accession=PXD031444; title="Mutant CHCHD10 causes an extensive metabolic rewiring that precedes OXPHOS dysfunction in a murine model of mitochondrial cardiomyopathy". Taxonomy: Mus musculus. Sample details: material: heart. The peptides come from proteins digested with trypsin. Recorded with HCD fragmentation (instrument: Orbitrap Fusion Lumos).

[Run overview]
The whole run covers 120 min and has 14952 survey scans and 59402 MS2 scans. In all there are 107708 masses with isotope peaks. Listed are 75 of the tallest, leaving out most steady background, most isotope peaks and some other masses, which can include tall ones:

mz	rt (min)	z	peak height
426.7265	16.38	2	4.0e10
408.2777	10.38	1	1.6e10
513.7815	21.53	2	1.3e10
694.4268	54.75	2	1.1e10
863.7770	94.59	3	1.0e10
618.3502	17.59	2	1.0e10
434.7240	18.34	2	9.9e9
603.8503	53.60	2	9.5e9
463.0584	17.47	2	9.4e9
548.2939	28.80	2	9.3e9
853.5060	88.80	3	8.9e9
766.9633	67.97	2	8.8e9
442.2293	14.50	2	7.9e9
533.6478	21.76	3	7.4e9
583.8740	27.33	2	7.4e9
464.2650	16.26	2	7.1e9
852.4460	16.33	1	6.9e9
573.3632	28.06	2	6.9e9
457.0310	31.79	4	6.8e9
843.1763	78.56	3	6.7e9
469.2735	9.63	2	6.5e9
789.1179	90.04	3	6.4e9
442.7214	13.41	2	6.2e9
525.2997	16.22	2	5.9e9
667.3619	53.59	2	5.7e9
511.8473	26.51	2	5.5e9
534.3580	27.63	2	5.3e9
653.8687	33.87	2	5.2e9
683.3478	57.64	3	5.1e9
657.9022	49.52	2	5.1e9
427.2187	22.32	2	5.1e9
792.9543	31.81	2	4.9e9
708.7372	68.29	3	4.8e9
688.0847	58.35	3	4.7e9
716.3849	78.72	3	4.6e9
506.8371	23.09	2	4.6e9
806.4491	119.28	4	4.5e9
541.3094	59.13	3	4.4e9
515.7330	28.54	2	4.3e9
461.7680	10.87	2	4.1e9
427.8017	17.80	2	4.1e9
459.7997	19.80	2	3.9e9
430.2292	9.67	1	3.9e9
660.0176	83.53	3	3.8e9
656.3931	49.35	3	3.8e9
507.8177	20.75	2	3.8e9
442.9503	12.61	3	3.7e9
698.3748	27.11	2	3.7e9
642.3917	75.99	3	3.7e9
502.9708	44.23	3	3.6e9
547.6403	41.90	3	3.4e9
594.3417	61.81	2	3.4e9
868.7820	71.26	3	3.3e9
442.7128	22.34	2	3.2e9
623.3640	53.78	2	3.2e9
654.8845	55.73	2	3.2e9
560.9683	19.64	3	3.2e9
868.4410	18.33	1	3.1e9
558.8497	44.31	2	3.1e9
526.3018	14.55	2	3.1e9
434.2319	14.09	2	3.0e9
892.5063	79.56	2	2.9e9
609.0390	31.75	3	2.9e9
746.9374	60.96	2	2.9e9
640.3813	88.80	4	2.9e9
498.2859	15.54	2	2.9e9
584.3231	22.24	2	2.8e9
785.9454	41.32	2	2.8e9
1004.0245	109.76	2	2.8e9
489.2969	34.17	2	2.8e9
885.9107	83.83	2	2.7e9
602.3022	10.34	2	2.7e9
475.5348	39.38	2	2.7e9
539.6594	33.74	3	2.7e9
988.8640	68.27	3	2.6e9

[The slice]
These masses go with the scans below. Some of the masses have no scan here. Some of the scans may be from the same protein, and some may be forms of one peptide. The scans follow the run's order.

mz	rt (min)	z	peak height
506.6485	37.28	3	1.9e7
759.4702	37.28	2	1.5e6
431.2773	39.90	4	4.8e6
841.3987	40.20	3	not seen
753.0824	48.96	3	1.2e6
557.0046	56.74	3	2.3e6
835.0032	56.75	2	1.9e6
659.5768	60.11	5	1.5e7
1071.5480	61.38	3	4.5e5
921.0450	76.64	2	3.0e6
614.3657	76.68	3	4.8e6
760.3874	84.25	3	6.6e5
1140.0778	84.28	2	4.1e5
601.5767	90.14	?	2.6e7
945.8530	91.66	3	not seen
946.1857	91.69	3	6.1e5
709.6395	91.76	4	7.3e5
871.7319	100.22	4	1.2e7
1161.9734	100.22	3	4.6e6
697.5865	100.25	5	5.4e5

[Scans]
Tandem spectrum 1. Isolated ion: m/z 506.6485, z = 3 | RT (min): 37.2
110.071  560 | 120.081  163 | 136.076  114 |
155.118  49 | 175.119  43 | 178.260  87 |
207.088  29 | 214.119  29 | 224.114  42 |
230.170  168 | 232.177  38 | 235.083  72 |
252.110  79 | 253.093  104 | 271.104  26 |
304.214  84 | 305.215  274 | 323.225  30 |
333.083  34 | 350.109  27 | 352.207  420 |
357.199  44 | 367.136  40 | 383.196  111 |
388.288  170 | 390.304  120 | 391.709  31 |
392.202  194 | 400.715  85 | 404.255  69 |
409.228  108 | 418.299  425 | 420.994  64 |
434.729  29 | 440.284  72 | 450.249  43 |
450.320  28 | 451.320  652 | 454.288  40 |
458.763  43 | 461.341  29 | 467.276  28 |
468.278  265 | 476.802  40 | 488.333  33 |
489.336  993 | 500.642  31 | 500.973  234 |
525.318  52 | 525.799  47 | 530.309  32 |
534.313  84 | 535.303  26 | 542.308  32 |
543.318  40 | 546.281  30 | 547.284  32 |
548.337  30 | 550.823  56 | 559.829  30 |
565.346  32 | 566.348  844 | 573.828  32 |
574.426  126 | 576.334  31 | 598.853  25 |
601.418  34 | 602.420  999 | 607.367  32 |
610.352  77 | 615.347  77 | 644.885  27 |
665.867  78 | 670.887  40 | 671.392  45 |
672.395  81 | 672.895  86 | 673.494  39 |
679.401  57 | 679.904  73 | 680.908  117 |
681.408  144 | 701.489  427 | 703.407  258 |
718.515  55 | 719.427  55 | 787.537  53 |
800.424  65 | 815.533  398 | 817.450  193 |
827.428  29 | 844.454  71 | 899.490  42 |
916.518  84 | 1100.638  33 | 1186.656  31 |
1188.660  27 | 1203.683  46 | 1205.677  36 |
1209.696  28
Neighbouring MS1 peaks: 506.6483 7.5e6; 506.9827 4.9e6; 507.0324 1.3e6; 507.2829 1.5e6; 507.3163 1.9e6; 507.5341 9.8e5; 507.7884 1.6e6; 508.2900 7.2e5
Candidate: (+304.21)-IAIVNHDK(+304.21)
ID confidence: 99%
Next best: none close
Source protein: ATP-binding cassette sub-family E member 1 (Abce1, P61222)
Peak labels: 110.07 -> imm H, 214.12 -> internal VN, 224.11 -> internal NH-CO, 252.11 -> internal NH, 253.09 -> internal HD, 305.22 -> cleaved tag, 352.21 -> y3^2+, 367.14 -> internal NHD, 390.30 -> a1, 400.72 -> y4-NH3^2+, 409.23 -> y4^2+, 418.30 -> b1, 450.25 -> y5-NH3^2+, 451.32 -> y1, 458.76 -> y5^2+, 461.34 -> a2, 476.80 -> b6^2+, 489.34 -> b2, 500.64 -> prec-H2O^3+, 500.97 -> prec-NH3^3+, 525.80 -> b7-NH3^2+, 534.31 -> b7^2+, 542.31 -> y7-NH3^2+, 548.34 -> y2-H2O, 550.82 -> y7^2+, 566.35 -> y2, 574.43 -> a3, 602.42 -> b3, 673.49 -> a4, 701.49 -> b4, 703.41 -> y3, 787.54 -> a5, 800.42 -> y4-NH3, 815.53 -> b5, 817.45 -> y4, 899.49 -> y5-NH3, 916.52 -> y5, 1100.64 -> y7

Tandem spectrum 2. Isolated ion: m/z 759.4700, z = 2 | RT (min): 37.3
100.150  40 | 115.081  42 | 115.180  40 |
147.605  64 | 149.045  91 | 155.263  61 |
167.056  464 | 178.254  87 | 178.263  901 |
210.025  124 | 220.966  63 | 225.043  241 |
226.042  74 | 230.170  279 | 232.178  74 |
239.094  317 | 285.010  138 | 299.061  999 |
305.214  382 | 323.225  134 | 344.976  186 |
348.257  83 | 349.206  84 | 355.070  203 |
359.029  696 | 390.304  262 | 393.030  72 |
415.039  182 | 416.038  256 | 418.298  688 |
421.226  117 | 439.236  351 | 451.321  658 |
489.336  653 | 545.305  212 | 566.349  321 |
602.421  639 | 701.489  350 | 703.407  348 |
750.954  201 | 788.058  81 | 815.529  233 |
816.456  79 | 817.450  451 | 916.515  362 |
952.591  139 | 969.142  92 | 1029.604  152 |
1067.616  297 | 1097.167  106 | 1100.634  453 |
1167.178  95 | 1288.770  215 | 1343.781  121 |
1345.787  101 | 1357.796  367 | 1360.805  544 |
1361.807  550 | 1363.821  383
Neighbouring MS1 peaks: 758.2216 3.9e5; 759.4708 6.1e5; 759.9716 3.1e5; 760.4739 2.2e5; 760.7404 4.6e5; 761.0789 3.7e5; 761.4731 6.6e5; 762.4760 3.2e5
Same neutral mass as scan 1, in a different charge state and at about the same time. Shared peaks include that scan's b4, b5, y1, y2, y3, y4, y5 and y7.
Candidate: (+304.21)-IAIVNHDK(+304.21)
ID confidence: 99%
Next best: none close
Source protein: ATP-binding cassette sub-family E member 1 (Abce1, P61222)
Peak labels: 305.21 -> cleaved tag, 390.30 -> a1, 418.30 -> b1, 451.32 -> y1, 489.34 -> b2, 566.35 -> y2, 602.42 -> b3, 701.49 -> b4, 703.41 -> y3, 750.95 -> prec-NH3^2+, 815.53 -> b5, 817.45 -> y4, 916.52 -> y5, 952.59 -> b6, 1029.60 -> y6, 1067.62 -> b7, 1100.63 -> y7

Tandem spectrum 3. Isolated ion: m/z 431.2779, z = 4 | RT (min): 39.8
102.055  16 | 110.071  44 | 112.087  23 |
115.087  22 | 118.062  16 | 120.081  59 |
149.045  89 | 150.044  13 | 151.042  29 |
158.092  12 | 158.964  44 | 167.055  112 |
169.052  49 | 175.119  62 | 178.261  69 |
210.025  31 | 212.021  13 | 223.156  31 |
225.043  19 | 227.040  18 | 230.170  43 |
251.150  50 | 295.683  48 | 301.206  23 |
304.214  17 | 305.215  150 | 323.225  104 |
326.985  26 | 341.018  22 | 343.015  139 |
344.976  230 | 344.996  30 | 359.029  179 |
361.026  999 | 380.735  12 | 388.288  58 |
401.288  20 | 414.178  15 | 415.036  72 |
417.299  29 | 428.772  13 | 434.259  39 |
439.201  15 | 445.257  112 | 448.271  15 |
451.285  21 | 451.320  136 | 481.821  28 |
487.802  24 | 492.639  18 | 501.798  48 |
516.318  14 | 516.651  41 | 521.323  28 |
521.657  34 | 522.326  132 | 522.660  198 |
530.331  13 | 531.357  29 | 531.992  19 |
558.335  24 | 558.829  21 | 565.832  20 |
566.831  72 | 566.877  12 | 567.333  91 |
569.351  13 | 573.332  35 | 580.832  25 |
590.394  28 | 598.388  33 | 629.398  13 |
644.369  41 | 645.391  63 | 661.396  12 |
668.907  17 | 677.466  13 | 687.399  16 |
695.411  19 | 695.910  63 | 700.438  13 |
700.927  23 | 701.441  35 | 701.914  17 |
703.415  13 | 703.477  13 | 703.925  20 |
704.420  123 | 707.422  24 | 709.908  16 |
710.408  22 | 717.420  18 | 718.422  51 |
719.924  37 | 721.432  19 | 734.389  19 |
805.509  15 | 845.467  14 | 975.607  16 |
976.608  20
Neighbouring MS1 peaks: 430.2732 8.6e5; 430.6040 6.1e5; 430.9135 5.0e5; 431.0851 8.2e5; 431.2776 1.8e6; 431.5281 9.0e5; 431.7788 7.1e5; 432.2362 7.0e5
Candidate: (+304.21)-ERAVELLRK(+304.21)
ID confidence: 90%
Next best: none close
Source protein: Proteasome subunit beta type-2 (Psmb2, Q9R1P3)
Peak labels: 102.06 -> imm E, 112.09 -> imm R-NH3, 295.68 -> b2^2+, 304.21 -> y2^2+, 305.22 -> cleaved tag, 380.74 -> b4^2+, 417.30 -> y4^2+, 434.26 -> b1, 445.26 -> b5^2+, 451.32 -> y1, 481.82 -> y5^2+, 501.80 -> b6^2+, 531.36 -> y6^2+, 558.34 -> b7^2+, 566.88 -> y7^2+, 573.33 -> b2-NH3, 590.39 -> y2-NH3, 644.37 -> b3-NH3, 661.40 -> b3, 703.48 -> y3-NH3

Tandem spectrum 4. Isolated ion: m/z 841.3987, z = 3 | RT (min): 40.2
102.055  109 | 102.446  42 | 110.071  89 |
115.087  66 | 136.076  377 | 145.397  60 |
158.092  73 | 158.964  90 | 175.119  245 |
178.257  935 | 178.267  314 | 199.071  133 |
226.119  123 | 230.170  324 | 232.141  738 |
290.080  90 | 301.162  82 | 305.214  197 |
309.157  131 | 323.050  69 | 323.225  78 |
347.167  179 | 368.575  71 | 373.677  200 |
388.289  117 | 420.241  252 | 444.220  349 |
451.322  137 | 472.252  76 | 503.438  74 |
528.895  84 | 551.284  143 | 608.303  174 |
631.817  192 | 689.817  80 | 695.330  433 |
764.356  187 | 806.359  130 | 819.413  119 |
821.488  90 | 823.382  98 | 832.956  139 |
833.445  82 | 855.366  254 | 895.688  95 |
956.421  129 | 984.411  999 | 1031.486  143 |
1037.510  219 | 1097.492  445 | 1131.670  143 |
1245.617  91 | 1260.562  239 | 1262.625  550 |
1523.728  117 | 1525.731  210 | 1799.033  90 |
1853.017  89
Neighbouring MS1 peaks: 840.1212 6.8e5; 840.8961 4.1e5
Candidate: (+304.21)-DMGSC(+57.02)EIYPQTIQHNPN(+0.98)GR
ID confidence: 99%
Next best: none close
Source protein: Coatomer subunit beta' (Copb2, O55029)
Peak labels: 102.06 -> imm E, 110.07 -> imm H, 136.08 -> imm Y, 158.09 -> y1-NH3, 175.12 -> y1, 226.12 -> internal PQ, 232.14 -> y2, 290.08 -> internal C(+57.02)E, 305.21 -> cleaved tag, 347.17 -> y3, 420.24 -> b1, 444.22 -> y4, 551.28 -> b2, 608.30 -> b3, 631.82 -> y11^2+, 695.33 -> b4, 806.36 -> y7-NH3, 823.38 -> y7, 855.37 -> b5, 984.41 -> b6, 1037.51 -> y9, 1097.49 -> b7, 1260.56 -> b8, 1262.63 -> y11

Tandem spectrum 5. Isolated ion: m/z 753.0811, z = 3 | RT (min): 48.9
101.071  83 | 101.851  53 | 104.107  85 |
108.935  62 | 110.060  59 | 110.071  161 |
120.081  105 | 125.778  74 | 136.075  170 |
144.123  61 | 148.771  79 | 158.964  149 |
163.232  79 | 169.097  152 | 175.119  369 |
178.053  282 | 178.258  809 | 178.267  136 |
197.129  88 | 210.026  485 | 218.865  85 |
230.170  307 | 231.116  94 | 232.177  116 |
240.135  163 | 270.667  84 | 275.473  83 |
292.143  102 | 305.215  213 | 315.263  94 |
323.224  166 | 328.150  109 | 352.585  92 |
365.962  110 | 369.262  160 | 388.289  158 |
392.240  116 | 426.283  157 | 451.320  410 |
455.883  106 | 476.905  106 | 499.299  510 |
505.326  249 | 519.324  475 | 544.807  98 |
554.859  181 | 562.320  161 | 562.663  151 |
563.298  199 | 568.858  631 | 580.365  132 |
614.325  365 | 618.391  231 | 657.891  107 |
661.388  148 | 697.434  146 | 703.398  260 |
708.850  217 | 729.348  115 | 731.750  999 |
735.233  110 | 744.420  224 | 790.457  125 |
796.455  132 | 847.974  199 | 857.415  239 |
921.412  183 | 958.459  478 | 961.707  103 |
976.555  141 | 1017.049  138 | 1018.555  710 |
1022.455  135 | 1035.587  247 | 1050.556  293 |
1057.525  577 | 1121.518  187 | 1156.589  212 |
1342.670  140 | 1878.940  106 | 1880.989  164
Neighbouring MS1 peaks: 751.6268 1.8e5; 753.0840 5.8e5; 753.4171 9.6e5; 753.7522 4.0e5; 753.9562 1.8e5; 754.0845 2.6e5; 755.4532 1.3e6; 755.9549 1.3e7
Candidate: (+304.21)-K(+304.21)NWVVTGADDM(+15.99)QIR
ID confidence: 99%
Next best: none close
Source protein: Coatomer subunit beta' (Copb2, O55029)
Peak labels: 101.07 -> imm Q, 175.12 -> y1, 305.22 -> cleaved tag, 369.26 -> b1^2+, 426.28 -> b2^2+, 499.30 -> y4-CH4SO, 519.32 -> b3^2+, 563.30 -> y4, 568.86 -> b4^2+, 614.33 -> y5-CH4SO, 618.39 -> b5^2+, 697.43 -> b7^2+, 729.35 -> y6-CH4SO, 731.75 -> prec-CH4SO^3+, 790.46 -> b9^2+, 847.97 -> b10^2+, 857.42 -> y8-CH4SO, 921.41 -> y8, 958.46 -> y9-CH4SO, 1022.46 -> y9, 1057.53 -> y10-CH4SO, 1121.52 -> y10, 1156.59 -> y11-CH4SO, 1342.67 -> y12-CH4SO

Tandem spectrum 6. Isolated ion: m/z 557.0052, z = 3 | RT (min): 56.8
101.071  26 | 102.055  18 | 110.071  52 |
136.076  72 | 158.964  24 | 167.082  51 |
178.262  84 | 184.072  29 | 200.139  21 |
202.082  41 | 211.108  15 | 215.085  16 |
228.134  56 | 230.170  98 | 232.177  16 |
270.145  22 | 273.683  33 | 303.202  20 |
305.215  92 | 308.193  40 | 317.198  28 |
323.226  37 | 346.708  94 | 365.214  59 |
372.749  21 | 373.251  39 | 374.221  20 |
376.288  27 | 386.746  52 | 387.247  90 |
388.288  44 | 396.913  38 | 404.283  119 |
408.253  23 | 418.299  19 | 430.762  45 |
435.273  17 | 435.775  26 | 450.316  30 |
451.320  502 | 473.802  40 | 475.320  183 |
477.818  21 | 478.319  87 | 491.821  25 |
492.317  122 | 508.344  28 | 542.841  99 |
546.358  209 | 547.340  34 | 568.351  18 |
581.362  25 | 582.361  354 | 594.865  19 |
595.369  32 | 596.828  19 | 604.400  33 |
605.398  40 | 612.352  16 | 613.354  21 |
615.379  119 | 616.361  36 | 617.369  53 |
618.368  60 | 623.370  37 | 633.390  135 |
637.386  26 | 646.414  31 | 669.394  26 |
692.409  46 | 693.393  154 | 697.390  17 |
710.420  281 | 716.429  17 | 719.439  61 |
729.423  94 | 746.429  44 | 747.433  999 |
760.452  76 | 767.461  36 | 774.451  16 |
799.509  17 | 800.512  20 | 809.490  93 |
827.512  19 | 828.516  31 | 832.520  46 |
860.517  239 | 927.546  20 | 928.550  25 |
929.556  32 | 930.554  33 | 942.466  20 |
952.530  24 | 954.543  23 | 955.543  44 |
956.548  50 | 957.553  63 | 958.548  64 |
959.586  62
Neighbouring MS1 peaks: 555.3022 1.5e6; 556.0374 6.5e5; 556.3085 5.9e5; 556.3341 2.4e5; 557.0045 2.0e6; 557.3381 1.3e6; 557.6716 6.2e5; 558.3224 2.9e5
Candidate: (+304.21)-VAASNIVQMK(+304.21)
ID confidence: 99%
Next best: none close
Source protein: Proteasome subunit beta type-2 (Psmb2, Q9R1P3)
Peak labels: 101.07 -> imm Q, 184.07 -> internal SN-H2O, 200.14 -> internal NI-CO, 202.08 -> internal SN, 228.13 -> internal NI, 305.22 -> cleaved tag, 376.29 -> a1, 404.28 -> b1, 451.32 -> y1, 475.32 -> b2, 546.36 -> b3, 582.36 -> y2, 605.40 -> a4, 615.38 -> b4-H2O, 633.39 -> b4, 692.41 -> y3-H2O, 693.39 -> y3-NH3, 710.42 -> y3, 719.44 -> a5, 729.42 -> b5-H2O, 747.43 -> b5, 809.49 -> y4, 832.52 -> a6, 860.52 -> b6, 959.59 -> b7

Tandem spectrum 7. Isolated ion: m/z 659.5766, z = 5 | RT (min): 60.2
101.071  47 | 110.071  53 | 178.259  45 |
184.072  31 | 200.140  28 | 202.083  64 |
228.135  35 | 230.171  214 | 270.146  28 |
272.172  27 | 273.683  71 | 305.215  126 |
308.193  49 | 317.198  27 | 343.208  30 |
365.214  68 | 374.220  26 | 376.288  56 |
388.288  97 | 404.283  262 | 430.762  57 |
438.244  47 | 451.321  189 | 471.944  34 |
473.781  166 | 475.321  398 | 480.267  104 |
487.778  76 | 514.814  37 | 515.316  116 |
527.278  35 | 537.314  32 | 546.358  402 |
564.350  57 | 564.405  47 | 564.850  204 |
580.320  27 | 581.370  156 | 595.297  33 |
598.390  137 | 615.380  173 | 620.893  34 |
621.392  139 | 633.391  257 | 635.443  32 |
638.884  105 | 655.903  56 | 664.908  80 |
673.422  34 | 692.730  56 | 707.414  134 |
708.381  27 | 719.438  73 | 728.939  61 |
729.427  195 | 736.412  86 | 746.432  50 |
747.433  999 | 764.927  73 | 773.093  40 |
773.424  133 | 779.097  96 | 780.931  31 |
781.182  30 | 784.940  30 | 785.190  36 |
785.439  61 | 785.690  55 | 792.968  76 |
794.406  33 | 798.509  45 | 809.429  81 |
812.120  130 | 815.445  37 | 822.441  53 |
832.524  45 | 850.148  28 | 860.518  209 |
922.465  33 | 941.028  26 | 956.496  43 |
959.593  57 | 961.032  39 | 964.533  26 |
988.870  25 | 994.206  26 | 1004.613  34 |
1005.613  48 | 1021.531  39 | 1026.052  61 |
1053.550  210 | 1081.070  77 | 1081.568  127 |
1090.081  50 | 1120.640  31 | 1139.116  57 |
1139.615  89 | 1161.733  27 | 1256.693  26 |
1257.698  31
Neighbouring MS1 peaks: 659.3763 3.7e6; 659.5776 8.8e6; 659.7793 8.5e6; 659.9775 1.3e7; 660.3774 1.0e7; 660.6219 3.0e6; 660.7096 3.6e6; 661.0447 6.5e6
Compared with scan 6, the neutral mass is about 1624.85 Da heavier. Recurring here: scan 6's b1, b2, b3, b4, b5, b6, b7 and y1.
Candidate: (+304.21)-VAASNIVQMK(+304.21)DDHDK(+304.21)MFK(+304.21)
ID confidence: 99%
Next best: none close
Source protein: Proteasome subunit beta type-2 (Psmb2, Q9R1P3)
Peak labels: 101.07 -> imm Q, 110.07 -> imm H, 184.07 -> internal SN-H2O, 200.14 -> internal NI-CO, 202.08 -> internal SN, 228.14 -> internal NI, 305.22 -> cleaved tag, 365.21 -> y3^2+, 376.29 -> a1, 404.28 -> b1, 451.32 -> y1, 471.94 -> y6^3+, 475.32 -> b2, 546.36 -> b3, 564.35 -> internal MK(+304.21), 581.37 -> y4^2+, 598.39 -> y2, 615.38 -> b4-H2O, 633.39 -> b4, 638.88 -> y5^2+, 692.73 -> y9^3+, 707.41 -> y6^2+, 719.44 -> a5, 729.43 -> y3, 736.41 -> y10^3+, 747.43 -> b5, 764.93 -> y7^2+, 779.10 -> y11^3+, 794.41 -> internal MK(+304.21)DD, 812.12 -> y12^3+, 822.44 -> y8^2+, 832.52 -> a6, 860.52 -> b6, 941.03 -> b12^2+, 959.59 -> b7, 1161.73 -> y4
Probably mixed in: (+304.21)-K(+304.21)YEVLSQQPFTLDHAPR (4+), giving 272.17 -> y2, 343.21 -> y3, 480.27 -> y4, 595.30 -> y5, 708.38 -> y6, 809.43 -> y7, 956.50 -> y8, 1053.55 -> y9

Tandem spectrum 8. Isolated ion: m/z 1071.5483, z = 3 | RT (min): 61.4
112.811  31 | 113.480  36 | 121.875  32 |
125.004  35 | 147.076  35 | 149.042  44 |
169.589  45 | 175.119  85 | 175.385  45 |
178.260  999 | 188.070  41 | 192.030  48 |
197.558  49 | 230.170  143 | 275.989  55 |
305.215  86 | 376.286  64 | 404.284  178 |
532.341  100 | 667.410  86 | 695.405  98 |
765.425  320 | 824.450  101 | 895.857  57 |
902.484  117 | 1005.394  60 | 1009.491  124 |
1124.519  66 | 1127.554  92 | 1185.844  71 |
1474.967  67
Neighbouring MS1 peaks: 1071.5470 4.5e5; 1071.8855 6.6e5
Candidate: (+304.21)-VQYESSEPADFK(+304.21)VDEDGTVYAVR
ID confidence: 90%
Next best: none close
Source protein: Cadherin-2 (Cdh2, P15116)
Peak labels: 175.12 -> y1, 305.22 -> cleaved tag, 376.29 -> a1, 404.28 -> b1, 532.34 -> b2, 667.41 -> a3, 695.41 -> b3, 765.43 -> y7, 824.45 -> b4, 1009.49 -> y9, 1124.52 -> y10, 1127.55 -> b7

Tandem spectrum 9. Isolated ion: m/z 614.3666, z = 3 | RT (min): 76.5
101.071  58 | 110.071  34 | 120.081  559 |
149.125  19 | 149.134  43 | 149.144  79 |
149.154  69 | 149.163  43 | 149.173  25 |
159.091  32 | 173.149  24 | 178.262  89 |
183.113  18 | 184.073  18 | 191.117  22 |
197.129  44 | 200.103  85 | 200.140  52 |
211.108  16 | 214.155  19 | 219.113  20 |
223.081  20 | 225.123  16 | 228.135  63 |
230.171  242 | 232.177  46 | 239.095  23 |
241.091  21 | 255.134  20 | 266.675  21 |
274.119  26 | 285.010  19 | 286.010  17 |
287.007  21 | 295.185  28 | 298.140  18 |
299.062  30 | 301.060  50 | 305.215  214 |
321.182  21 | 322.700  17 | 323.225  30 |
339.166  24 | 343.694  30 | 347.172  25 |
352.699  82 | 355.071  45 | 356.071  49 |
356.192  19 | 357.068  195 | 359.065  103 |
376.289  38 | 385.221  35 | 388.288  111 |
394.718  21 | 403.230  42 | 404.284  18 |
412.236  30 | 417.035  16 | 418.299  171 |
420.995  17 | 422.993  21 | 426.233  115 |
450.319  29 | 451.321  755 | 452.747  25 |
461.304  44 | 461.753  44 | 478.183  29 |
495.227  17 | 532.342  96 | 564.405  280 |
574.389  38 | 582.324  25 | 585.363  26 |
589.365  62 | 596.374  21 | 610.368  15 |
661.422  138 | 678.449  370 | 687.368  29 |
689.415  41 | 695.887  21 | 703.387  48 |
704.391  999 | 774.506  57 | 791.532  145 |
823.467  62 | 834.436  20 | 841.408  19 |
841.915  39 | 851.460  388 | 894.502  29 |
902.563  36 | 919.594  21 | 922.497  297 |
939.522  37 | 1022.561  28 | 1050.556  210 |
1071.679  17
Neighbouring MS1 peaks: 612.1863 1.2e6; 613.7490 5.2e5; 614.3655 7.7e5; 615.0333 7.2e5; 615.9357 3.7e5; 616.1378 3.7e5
Candidate: (+304.21)-LNGDFAQLNLK(+304.21)
ID confidence: 99%
Next best: none close
Source protein: Cadherin-2 (Cdh2, P15116)
Peak labels: 101.07 -> imm Q, 120.08 -> imm F, 191.12 -> internal FA-CO, 200.10 -> internal AQ, 200.14 -> internal LN-CO, 219.11 -> internal FA, 228.14 -> internal LN, 305.22 -> cleaved tag, 347.17 -> internal FAQ, 356.19 -> internal QLN, 418.30 -> b1, 451.32 -> y1, 532.34 -> b2, 564.41 -> y2, 589.37 -> b3, 661.42 -> y3-NH3, 678.45 -> y3, 687.37 -> b4-NH3, 703.39 -> y10-H2O^2+, 704.39 -> b4, 774.51 -> y4-NH3, 791.53 -> y4, 823.47 -> a5, 834.44 -> b5-NH3, 851.46 -> b5, 894.50 -> a6, 902.56 -> y5-NH3, 919.59 -> y5, 922.50 -> b6, 1022.56 -> a7, 1050.56 -> b7

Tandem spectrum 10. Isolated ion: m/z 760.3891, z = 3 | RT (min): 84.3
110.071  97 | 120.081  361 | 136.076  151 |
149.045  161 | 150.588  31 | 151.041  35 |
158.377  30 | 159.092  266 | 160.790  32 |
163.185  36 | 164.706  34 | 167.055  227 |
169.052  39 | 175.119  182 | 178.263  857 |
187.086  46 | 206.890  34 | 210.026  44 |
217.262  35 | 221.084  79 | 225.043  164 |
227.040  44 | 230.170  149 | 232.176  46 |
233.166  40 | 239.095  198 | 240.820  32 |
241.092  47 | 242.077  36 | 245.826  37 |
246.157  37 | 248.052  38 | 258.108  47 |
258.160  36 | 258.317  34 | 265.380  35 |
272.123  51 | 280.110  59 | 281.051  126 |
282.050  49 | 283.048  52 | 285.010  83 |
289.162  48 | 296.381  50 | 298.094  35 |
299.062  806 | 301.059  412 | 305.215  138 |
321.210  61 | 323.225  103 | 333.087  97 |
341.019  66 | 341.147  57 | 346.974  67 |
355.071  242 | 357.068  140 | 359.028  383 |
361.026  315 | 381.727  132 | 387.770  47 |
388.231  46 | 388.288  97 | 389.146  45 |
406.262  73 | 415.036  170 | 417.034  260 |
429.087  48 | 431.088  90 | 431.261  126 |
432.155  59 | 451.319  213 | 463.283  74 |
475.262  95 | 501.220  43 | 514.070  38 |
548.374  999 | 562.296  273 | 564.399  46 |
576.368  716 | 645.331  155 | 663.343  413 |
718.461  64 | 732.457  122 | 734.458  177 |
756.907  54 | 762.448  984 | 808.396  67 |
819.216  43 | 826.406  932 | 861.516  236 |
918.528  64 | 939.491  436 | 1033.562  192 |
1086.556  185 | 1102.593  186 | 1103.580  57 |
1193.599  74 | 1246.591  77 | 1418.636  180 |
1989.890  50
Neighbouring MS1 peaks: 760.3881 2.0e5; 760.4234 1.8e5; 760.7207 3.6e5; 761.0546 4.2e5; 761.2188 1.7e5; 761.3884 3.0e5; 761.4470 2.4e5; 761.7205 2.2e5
Candidate: (+304.21)-TGLWVGDC(+57.02)FIYTSSVNR
ID confidence: 99%
Next best: none close
Source protein: Coatomer subunit beta' (Copb2, O55029)
Peak labels: 120.08 -> imm F, 136.08 -> imm Y, 159.09 -> imm W, 175.12 -> y1, 272.12 -> internal VGD, 289.16 -> y2, 305.22 -> cleaved tag, 333.09 -> internal GDC(+57.02), 388.23 -> y3, 406.26 -> b1, 432.16 -> internal VGDC(+57.02), 463.28 -> b2, 475.26 -> y4, 548.37 -> a3, 562.30 -> y5, 576.37 -> b3, 645.33 -> y6-H2O, 663.34 -> y6, 734.46 -> a4, 762.45 -> b4, 808.40 -> y7-H2O, 826.41 -> y7, 861.52 -> b5, 939.49 -> y8, 1033.56 -> b7, 1086.56 -> y9, 1193.60 -> b8, 1246.59 -> y10, 1418.64 -> y12

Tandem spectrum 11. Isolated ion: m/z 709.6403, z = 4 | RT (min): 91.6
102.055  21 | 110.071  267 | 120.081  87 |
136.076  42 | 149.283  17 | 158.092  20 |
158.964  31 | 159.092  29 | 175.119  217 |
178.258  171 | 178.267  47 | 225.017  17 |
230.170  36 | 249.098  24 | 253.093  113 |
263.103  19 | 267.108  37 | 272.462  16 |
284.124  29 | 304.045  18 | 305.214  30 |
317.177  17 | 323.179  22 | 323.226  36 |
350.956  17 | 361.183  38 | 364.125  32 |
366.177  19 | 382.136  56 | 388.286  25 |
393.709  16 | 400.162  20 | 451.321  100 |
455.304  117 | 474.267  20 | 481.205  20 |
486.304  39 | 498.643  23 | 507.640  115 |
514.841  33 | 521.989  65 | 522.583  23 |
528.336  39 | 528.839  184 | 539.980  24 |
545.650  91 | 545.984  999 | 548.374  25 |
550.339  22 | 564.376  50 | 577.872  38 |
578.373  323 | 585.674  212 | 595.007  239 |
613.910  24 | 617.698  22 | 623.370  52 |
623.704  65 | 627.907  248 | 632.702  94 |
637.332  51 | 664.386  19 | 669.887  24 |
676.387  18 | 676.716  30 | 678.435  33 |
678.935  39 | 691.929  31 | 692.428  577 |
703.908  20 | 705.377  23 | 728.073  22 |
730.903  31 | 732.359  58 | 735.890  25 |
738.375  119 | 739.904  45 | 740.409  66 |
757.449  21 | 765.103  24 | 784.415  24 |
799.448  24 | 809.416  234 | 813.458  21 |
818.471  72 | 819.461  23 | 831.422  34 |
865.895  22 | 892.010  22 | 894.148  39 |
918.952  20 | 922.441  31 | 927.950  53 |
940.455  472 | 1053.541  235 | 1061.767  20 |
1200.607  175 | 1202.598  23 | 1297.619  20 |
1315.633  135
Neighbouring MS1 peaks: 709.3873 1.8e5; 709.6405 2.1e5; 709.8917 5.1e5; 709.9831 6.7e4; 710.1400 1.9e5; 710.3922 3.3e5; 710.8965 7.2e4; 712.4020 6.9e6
Candidate: (+304.21)-K(+304.21)TAFVVEHDFIMATYLADR
ID confidence: 99%
Next best: none close
Source protein: ATP-binding cassette sub-family E member 1 (Abce1, P61222)
Peak labels: 102.06 -> imm E, 110.07 -> imm H, 120.08 -> imm F, 136.08 -> imm Y, 158.09 -> y1-NH3, 175.12 -> y1, 249.10 -> internal EH-H2O, 253.09 -> internal HD, 263.10 -> internal DF, 267.11 -> internal EH, 305.21 -> cleaved tag, 361.18 -> y3, 364.13 -> internal EHD-H2O, 366.18 -> internal VEH, 382.14 -> internal EHD, 400.16 -> internal HDF, 455.30 -> b3^2+, 474.27 -> y4, 481.21 -> internal VEHD, 507.64 -> b8^3+, 528.84 -> b4^2+, 545.98 -> b9^3+, 578.37 -> b5^2+, 595.01 -> b10^3+, 627.91 -> b6^2+, 632.70 -> b11^3+, 637.33 -> y5, 676.39 -> b12^3+, 676.72 -> b12^3+ isotope, 692.43 -> b7^2+, 705.38 -> prec-NH3^4+, 738.38 -> y6, 809.42 -> y7, 818.47 -> b9^2+, 892.01 -> b10^2+, 922.44 -> y8-H2O, 940.46 -> y8, 1053.54 -> y9, 1200.61 -> y10, 1297.62 -> y11-H2O, 1315.63 -> y11

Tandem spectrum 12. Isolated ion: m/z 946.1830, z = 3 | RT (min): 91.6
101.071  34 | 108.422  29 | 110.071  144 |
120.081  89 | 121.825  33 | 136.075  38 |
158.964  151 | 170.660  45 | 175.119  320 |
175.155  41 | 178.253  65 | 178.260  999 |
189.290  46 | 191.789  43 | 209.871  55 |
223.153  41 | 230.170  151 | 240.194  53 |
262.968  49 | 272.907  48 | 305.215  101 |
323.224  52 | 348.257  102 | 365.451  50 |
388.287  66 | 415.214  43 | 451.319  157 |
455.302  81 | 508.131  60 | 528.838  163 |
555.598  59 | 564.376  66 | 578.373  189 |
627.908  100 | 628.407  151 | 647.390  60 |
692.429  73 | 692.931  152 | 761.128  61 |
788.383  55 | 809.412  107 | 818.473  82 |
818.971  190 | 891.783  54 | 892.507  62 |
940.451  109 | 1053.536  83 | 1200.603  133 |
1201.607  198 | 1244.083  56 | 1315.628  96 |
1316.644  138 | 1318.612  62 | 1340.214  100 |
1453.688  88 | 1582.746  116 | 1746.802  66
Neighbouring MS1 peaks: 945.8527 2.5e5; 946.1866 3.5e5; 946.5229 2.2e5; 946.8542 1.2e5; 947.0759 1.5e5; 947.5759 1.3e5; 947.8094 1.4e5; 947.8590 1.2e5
Candidate: (+304.21)-K(+304.21)TAFVVEHDFIMATYLADR picked at isotope +1
ID confidence: 99%
Next best: none close
Source protein: ATP-binding cassette sub-family E member 1 (Abce1, P61222)
Peak labels: 110.07 -> imm H, 120.08 -> imm F, 136.08 -> imm Y, 175.12 -> y1, 305.22 -> cleaved tag, 455.30 -> b3^2+, 528.84 -> b4^2+, 578.37 -> b5^2+, 627.91 -> b6^2+, 628.41 -> b6^2+ isotope, 692.43 -> b7^2+, 692.93 -> b7^2+ isotope, 809.41 -> y7, 818.47 -> b9^2+, 818.97 -> b9^2+ isotope, 940.45 -> y8, 1053.54 -> y9, 1200.60 -> y10, 1201.61 -> y10 isotope, 1315.63 -> y11

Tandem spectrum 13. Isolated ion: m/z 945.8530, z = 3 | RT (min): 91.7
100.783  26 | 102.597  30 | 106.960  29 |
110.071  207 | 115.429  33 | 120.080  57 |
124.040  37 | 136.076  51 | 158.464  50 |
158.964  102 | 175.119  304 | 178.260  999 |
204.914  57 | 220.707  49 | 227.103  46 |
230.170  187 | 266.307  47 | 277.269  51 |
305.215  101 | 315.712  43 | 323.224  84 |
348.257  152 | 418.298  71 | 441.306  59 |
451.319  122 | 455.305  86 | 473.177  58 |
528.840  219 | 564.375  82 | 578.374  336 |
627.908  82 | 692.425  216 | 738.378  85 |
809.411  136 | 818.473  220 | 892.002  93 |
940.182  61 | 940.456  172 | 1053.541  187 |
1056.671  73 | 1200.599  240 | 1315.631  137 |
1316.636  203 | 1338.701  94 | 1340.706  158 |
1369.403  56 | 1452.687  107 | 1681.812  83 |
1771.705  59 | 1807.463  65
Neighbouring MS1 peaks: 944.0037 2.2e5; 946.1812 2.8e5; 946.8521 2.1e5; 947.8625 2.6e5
Same neutral mass as scan 11, at another charge and at about the same time. The peaks in common include scan 11's b10^2+, y1, y6, y7, y8, y9, y10 and y11.
Candidate: (+304.21)-K(+304.21)TAFVVEHDFIMATYLADR
ID confidence: 99%
Next best: none close
Source protein: ATP-binding cassette sub-family E member 1 (Abce1, P61222)
Peak labels: 110.07 -> imm H, 120.08 -> imm F, 136.08 -> imm Y, 175.12 -> y1, 305.22 -> cleaved tag, 455.31 -> b3^2+, 528.84 -> b4^2+, 578.37 -> b5^2+, 627.91 -> b6^2+, 692.43 -> b7^2+, 738.38 -> y6, 809.41 -> y7, 818.47 -> b9^2+, 892.00 -> b10^2+, 940.18 -> prec-NH3^3+, 940.46 -> y8, 1053.54 -> y9, 1056.67 -> b4, 1200.60 -> y10, 1315.63 -> y11, 1316.64 -> y11 isotope, 1452.69 -> y12

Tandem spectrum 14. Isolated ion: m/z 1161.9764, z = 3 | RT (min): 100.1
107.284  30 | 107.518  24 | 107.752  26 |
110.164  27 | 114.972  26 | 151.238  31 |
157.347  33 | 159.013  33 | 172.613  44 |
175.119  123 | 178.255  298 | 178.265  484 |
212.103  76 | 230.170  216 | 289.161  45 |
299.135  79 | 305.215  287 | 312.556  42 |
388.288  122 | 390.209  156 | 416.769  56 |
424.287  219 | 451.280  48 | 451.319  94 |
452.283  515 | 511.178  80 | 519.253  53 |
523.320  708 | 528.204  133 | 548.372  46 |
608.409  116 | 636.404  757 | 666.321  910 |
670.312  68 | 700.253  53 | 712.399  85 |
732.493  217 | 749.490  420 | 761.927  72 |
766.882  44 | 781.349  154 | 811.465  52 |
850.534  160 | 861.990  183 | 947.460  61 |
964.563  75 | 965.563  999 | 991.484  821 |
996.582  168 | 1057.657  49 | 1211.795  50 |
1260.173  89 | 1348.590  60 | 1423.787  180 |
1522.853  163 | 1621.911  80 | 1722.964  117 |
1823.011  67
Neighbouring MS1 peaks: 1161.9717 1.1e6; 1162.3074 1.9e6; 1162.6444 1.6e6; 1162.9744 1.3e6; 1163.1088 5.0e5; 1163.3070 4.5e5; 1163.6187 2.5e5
Candidate: (+304.21)-FAILTDPNSNDGLVTVVK(+304.21)PIDFETNR
ID confidence: 99%
Next best: none close
Source protein: Cadherin-2 (Cdh2, P15116)
Peak labels: 175.12 -> y1, 212.10 -> internal PN, 289.16 -> y2, 299.14 -> internal PNS, 305.22 -> cleaved tag, 390.21 -> y3, 424.29 -> a1, 452.28 -> b1, 519.25 -> y4, 523.32 -> b2, 528.20 -> internal PNSND, 608.41 -> a3, 636.40 -> b3, 666.32 -> y5, 712.40 -> y9^2+, 732.49 -> internal TVVK(+304.21), 749.49 -> b4, 761.93 -> y10^2+, 781.35 -> y6, 811.47 -> y11^2+, 850.53 -> b5, 861.99 -> y12^2+, 965.56 -> b6, 991.48 -> y8, 996.58 -> y15^2+, 1260.17 -> y20^2+, 1423.79 -> y9, 1522.85 -> y10, 1621.91 -> y11, 1722.96 -> y12

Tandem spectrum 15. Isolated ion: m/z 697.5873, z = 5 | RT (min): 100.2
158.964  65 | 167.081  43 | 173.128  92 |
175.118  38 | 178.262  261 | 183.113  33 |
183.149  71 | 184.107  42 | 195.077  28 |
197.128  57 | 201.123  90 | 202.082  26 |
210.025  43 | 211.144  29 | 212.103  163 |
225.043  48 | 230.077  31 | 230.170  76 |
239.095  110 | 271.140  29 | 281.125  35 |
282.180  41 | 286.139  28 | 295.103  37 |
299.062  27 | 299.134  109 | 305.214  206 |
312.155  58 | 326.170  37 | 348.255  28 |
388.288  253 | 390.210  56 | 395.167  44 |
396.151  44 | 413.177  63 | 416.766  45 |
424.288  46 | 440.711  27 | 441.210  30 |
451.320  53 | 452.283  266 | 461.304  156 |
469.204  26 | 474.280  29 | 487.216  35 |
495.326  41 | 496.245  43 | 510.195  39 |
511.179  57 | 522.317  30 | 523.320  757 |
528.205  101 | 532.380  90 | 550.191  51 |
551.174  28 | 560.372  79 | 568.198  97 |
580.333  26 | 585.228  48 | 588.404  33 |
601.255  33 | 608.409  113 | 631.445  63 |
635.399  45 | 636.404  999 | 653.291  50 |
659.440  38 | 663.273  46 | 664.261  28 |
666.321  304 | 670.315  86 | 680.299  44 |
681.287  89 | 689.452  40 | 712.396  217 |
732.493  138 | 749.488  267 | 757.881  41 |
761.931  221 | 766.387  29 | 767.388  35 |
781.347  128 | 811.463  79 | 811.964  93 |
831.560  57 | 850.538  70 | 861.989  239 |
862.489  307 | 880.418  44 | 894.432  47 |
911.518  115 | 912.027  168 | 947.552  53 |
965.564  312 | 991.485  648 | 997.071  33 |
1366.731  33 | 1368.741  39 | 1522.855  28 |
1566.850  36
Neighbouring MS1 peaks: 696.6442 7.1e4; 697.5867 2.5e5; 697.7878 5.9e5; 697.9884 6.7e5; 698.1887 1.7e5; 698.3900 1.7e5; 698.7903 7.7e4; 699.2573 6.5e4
Same neutral mass as scan 14, at another charge and at about the same time. Recurring here: that scan's y5, y6, y8, y9^2+, y10, y10^2+, y11^2+ and y12^2+.
Candidate: (+304.21)-FAILTDPNSNDGLVTVVK(+304.21)PIDFETNR
ID confidence: 99%
Next best: none close
Source protein: Cadherin-2 (Cdh2, P15116)
Peak labels: 173.13 -> internal VT-CO, 175.12 -> y1, 183.11 -> internal VT-H2O, 183.15 -> internal PI-CO, 184.11 -> internal PN-CO, 201.12 -> internal VT, 202.08 -> internal NS, 211.14 -> internal PI, 212.10 -> internal PN, 230.08 -> internal ND, 281.13 -> internal PNS-H2O, 286.14 -> internal DGL, 299.13 -> internal PNS, 305.21 -> cleaved tag, 326.17 -> internal PID, 390.21 -> y3, 413.18 -> internal PNSN, 424.29 -> a1, 452.28 -> b1, 495.33 -> a2, 496.25 -> y8^2+, 523.32 -> b2, 528.21 -> internal PNSND, 532.38 -> internal VK(+304.21), 585.23 -> internal PNSNDG, 608.41 -> a3, 631.45 -> internal VVK(+304.21), 636.40 -> b3, 666.32 -> y5, 712.40 -> y9^2+, 732.49 -> internal TVVK(+304.21), 749.49 -> b4, 761.93 -> y10^2+, 781.35 -> y6, 811.46 -> y11^2+, 811.96 -> y11^2+ isotope, 850.54 -> b5, 861.99 -> y12^2+, 862.49 -> y12^2+ isotope, 894.43 -> y7, 911.52 -> y13^2+, 912.03 -> y13^2+ isotope, 947.55 -> b6-H2O, 965.56 -> b6, 991.49 -> y8, 1522.86 -> y10

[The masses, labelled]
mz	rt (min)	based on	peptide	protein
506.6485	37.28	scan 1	(+304.21)-IAIVNHDK(+304.21)	Abce1
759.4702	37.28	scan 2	(+304.21)-IAIVNHDK(+304.21)	Abce1
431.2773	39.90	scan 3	(+304.21)-ERAVELLRK(+304.21)	Psmb2
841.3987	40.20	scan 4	(+304.21)-DMGSC(+57.02)EIYPQTIQHNPN(+0.98)GR	Copb2
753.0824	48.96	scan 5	(+304.21)-K(+304.21)NWVVTGADDM(+15.99)QIR	Copb2
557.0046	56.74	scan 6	(+304.21)-VAASNIVQMK(+304.21)	Psmb2
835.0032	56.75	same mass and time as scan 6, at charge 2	(+304.21)-VAASNIVQMK(+304.21)	Psmb2
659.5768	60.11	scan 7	(+304.21)-VAASNIVQMK(+304.21)DDHDK(+304.21)MFK(+304.21)	Psmb2
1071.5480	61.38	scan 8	(+304.21)-VQYESSEPADFK(+304.21)VDEDGTVYAVR	Cdh2
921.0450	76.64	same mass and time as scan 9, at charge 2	(+304.21)-LNGDFAQLNLK(+304.21)	Cdh2
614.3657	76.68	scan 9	(+304.21)-LNGDFAQLNLK(+304.21)	Cdh2
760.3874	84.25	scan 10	(+304.21)-TGLWVGDC(+57.02)FIYTSSVNR	Copb2
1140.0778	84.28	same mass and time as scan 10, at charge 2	(+304.21)-TGLWVGDC(+57.02)FIYTSSVNR	Copb2
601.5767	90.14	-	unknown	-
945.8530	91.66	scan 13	(+304.21)-K(+304.21)TAFVVEHDFIMATYLADR	Abce1
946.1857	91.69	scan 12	(+304.21)-K(+304.21)TAFVVEHDFIMATYLADR picked at isotope +1	Abce1
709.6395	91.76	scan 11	(+304.21)-K(+304.21)TAFVVEHDFIMATYLADR	Abce1
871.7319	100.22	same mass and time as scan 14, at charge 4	(+304.21)-FAILTDPNSNDGLVTVVK(+304.21)PIDFETNR	Cdh2
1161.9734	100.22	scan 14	(+304.21)-FAILTDPNSNDGLVTVVK(+304.21)PIDFETNR	Cdh2
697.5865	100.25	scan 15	(+304.21)-FAILTDPNSNDGLVTVVK(+304.21)PIDFETNR	Cdh2

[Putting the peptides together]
- Scans 1, 2, 11, 12 and 13: 2 peptides of ATP-binding cassette sub-family E member 1 (Abce1, P61222). These scans cover residues 8-15 and 513-531 of its 599 residues.
- Scans 3, 6 and 7: 3 peptides of Proteasome subunit beta type-2 (Psmb2, Q9R1P3). These scans cover residues 20-37 and 154-162 of its 201 residues.
- Scans 4, 5 and 10: 3 peptides of Coatomer subunit beta' (Copb2, O55029). These scans cover residues 69-82, 347-365 and 526-542 of its 905 residues.
- Scans 8, 9, 14 and 15: 3 peptides of Cadherin-2 (Cdh2, P15116). These scans cover residues 69-91, 431-456 and 657-667 of its 906 residues.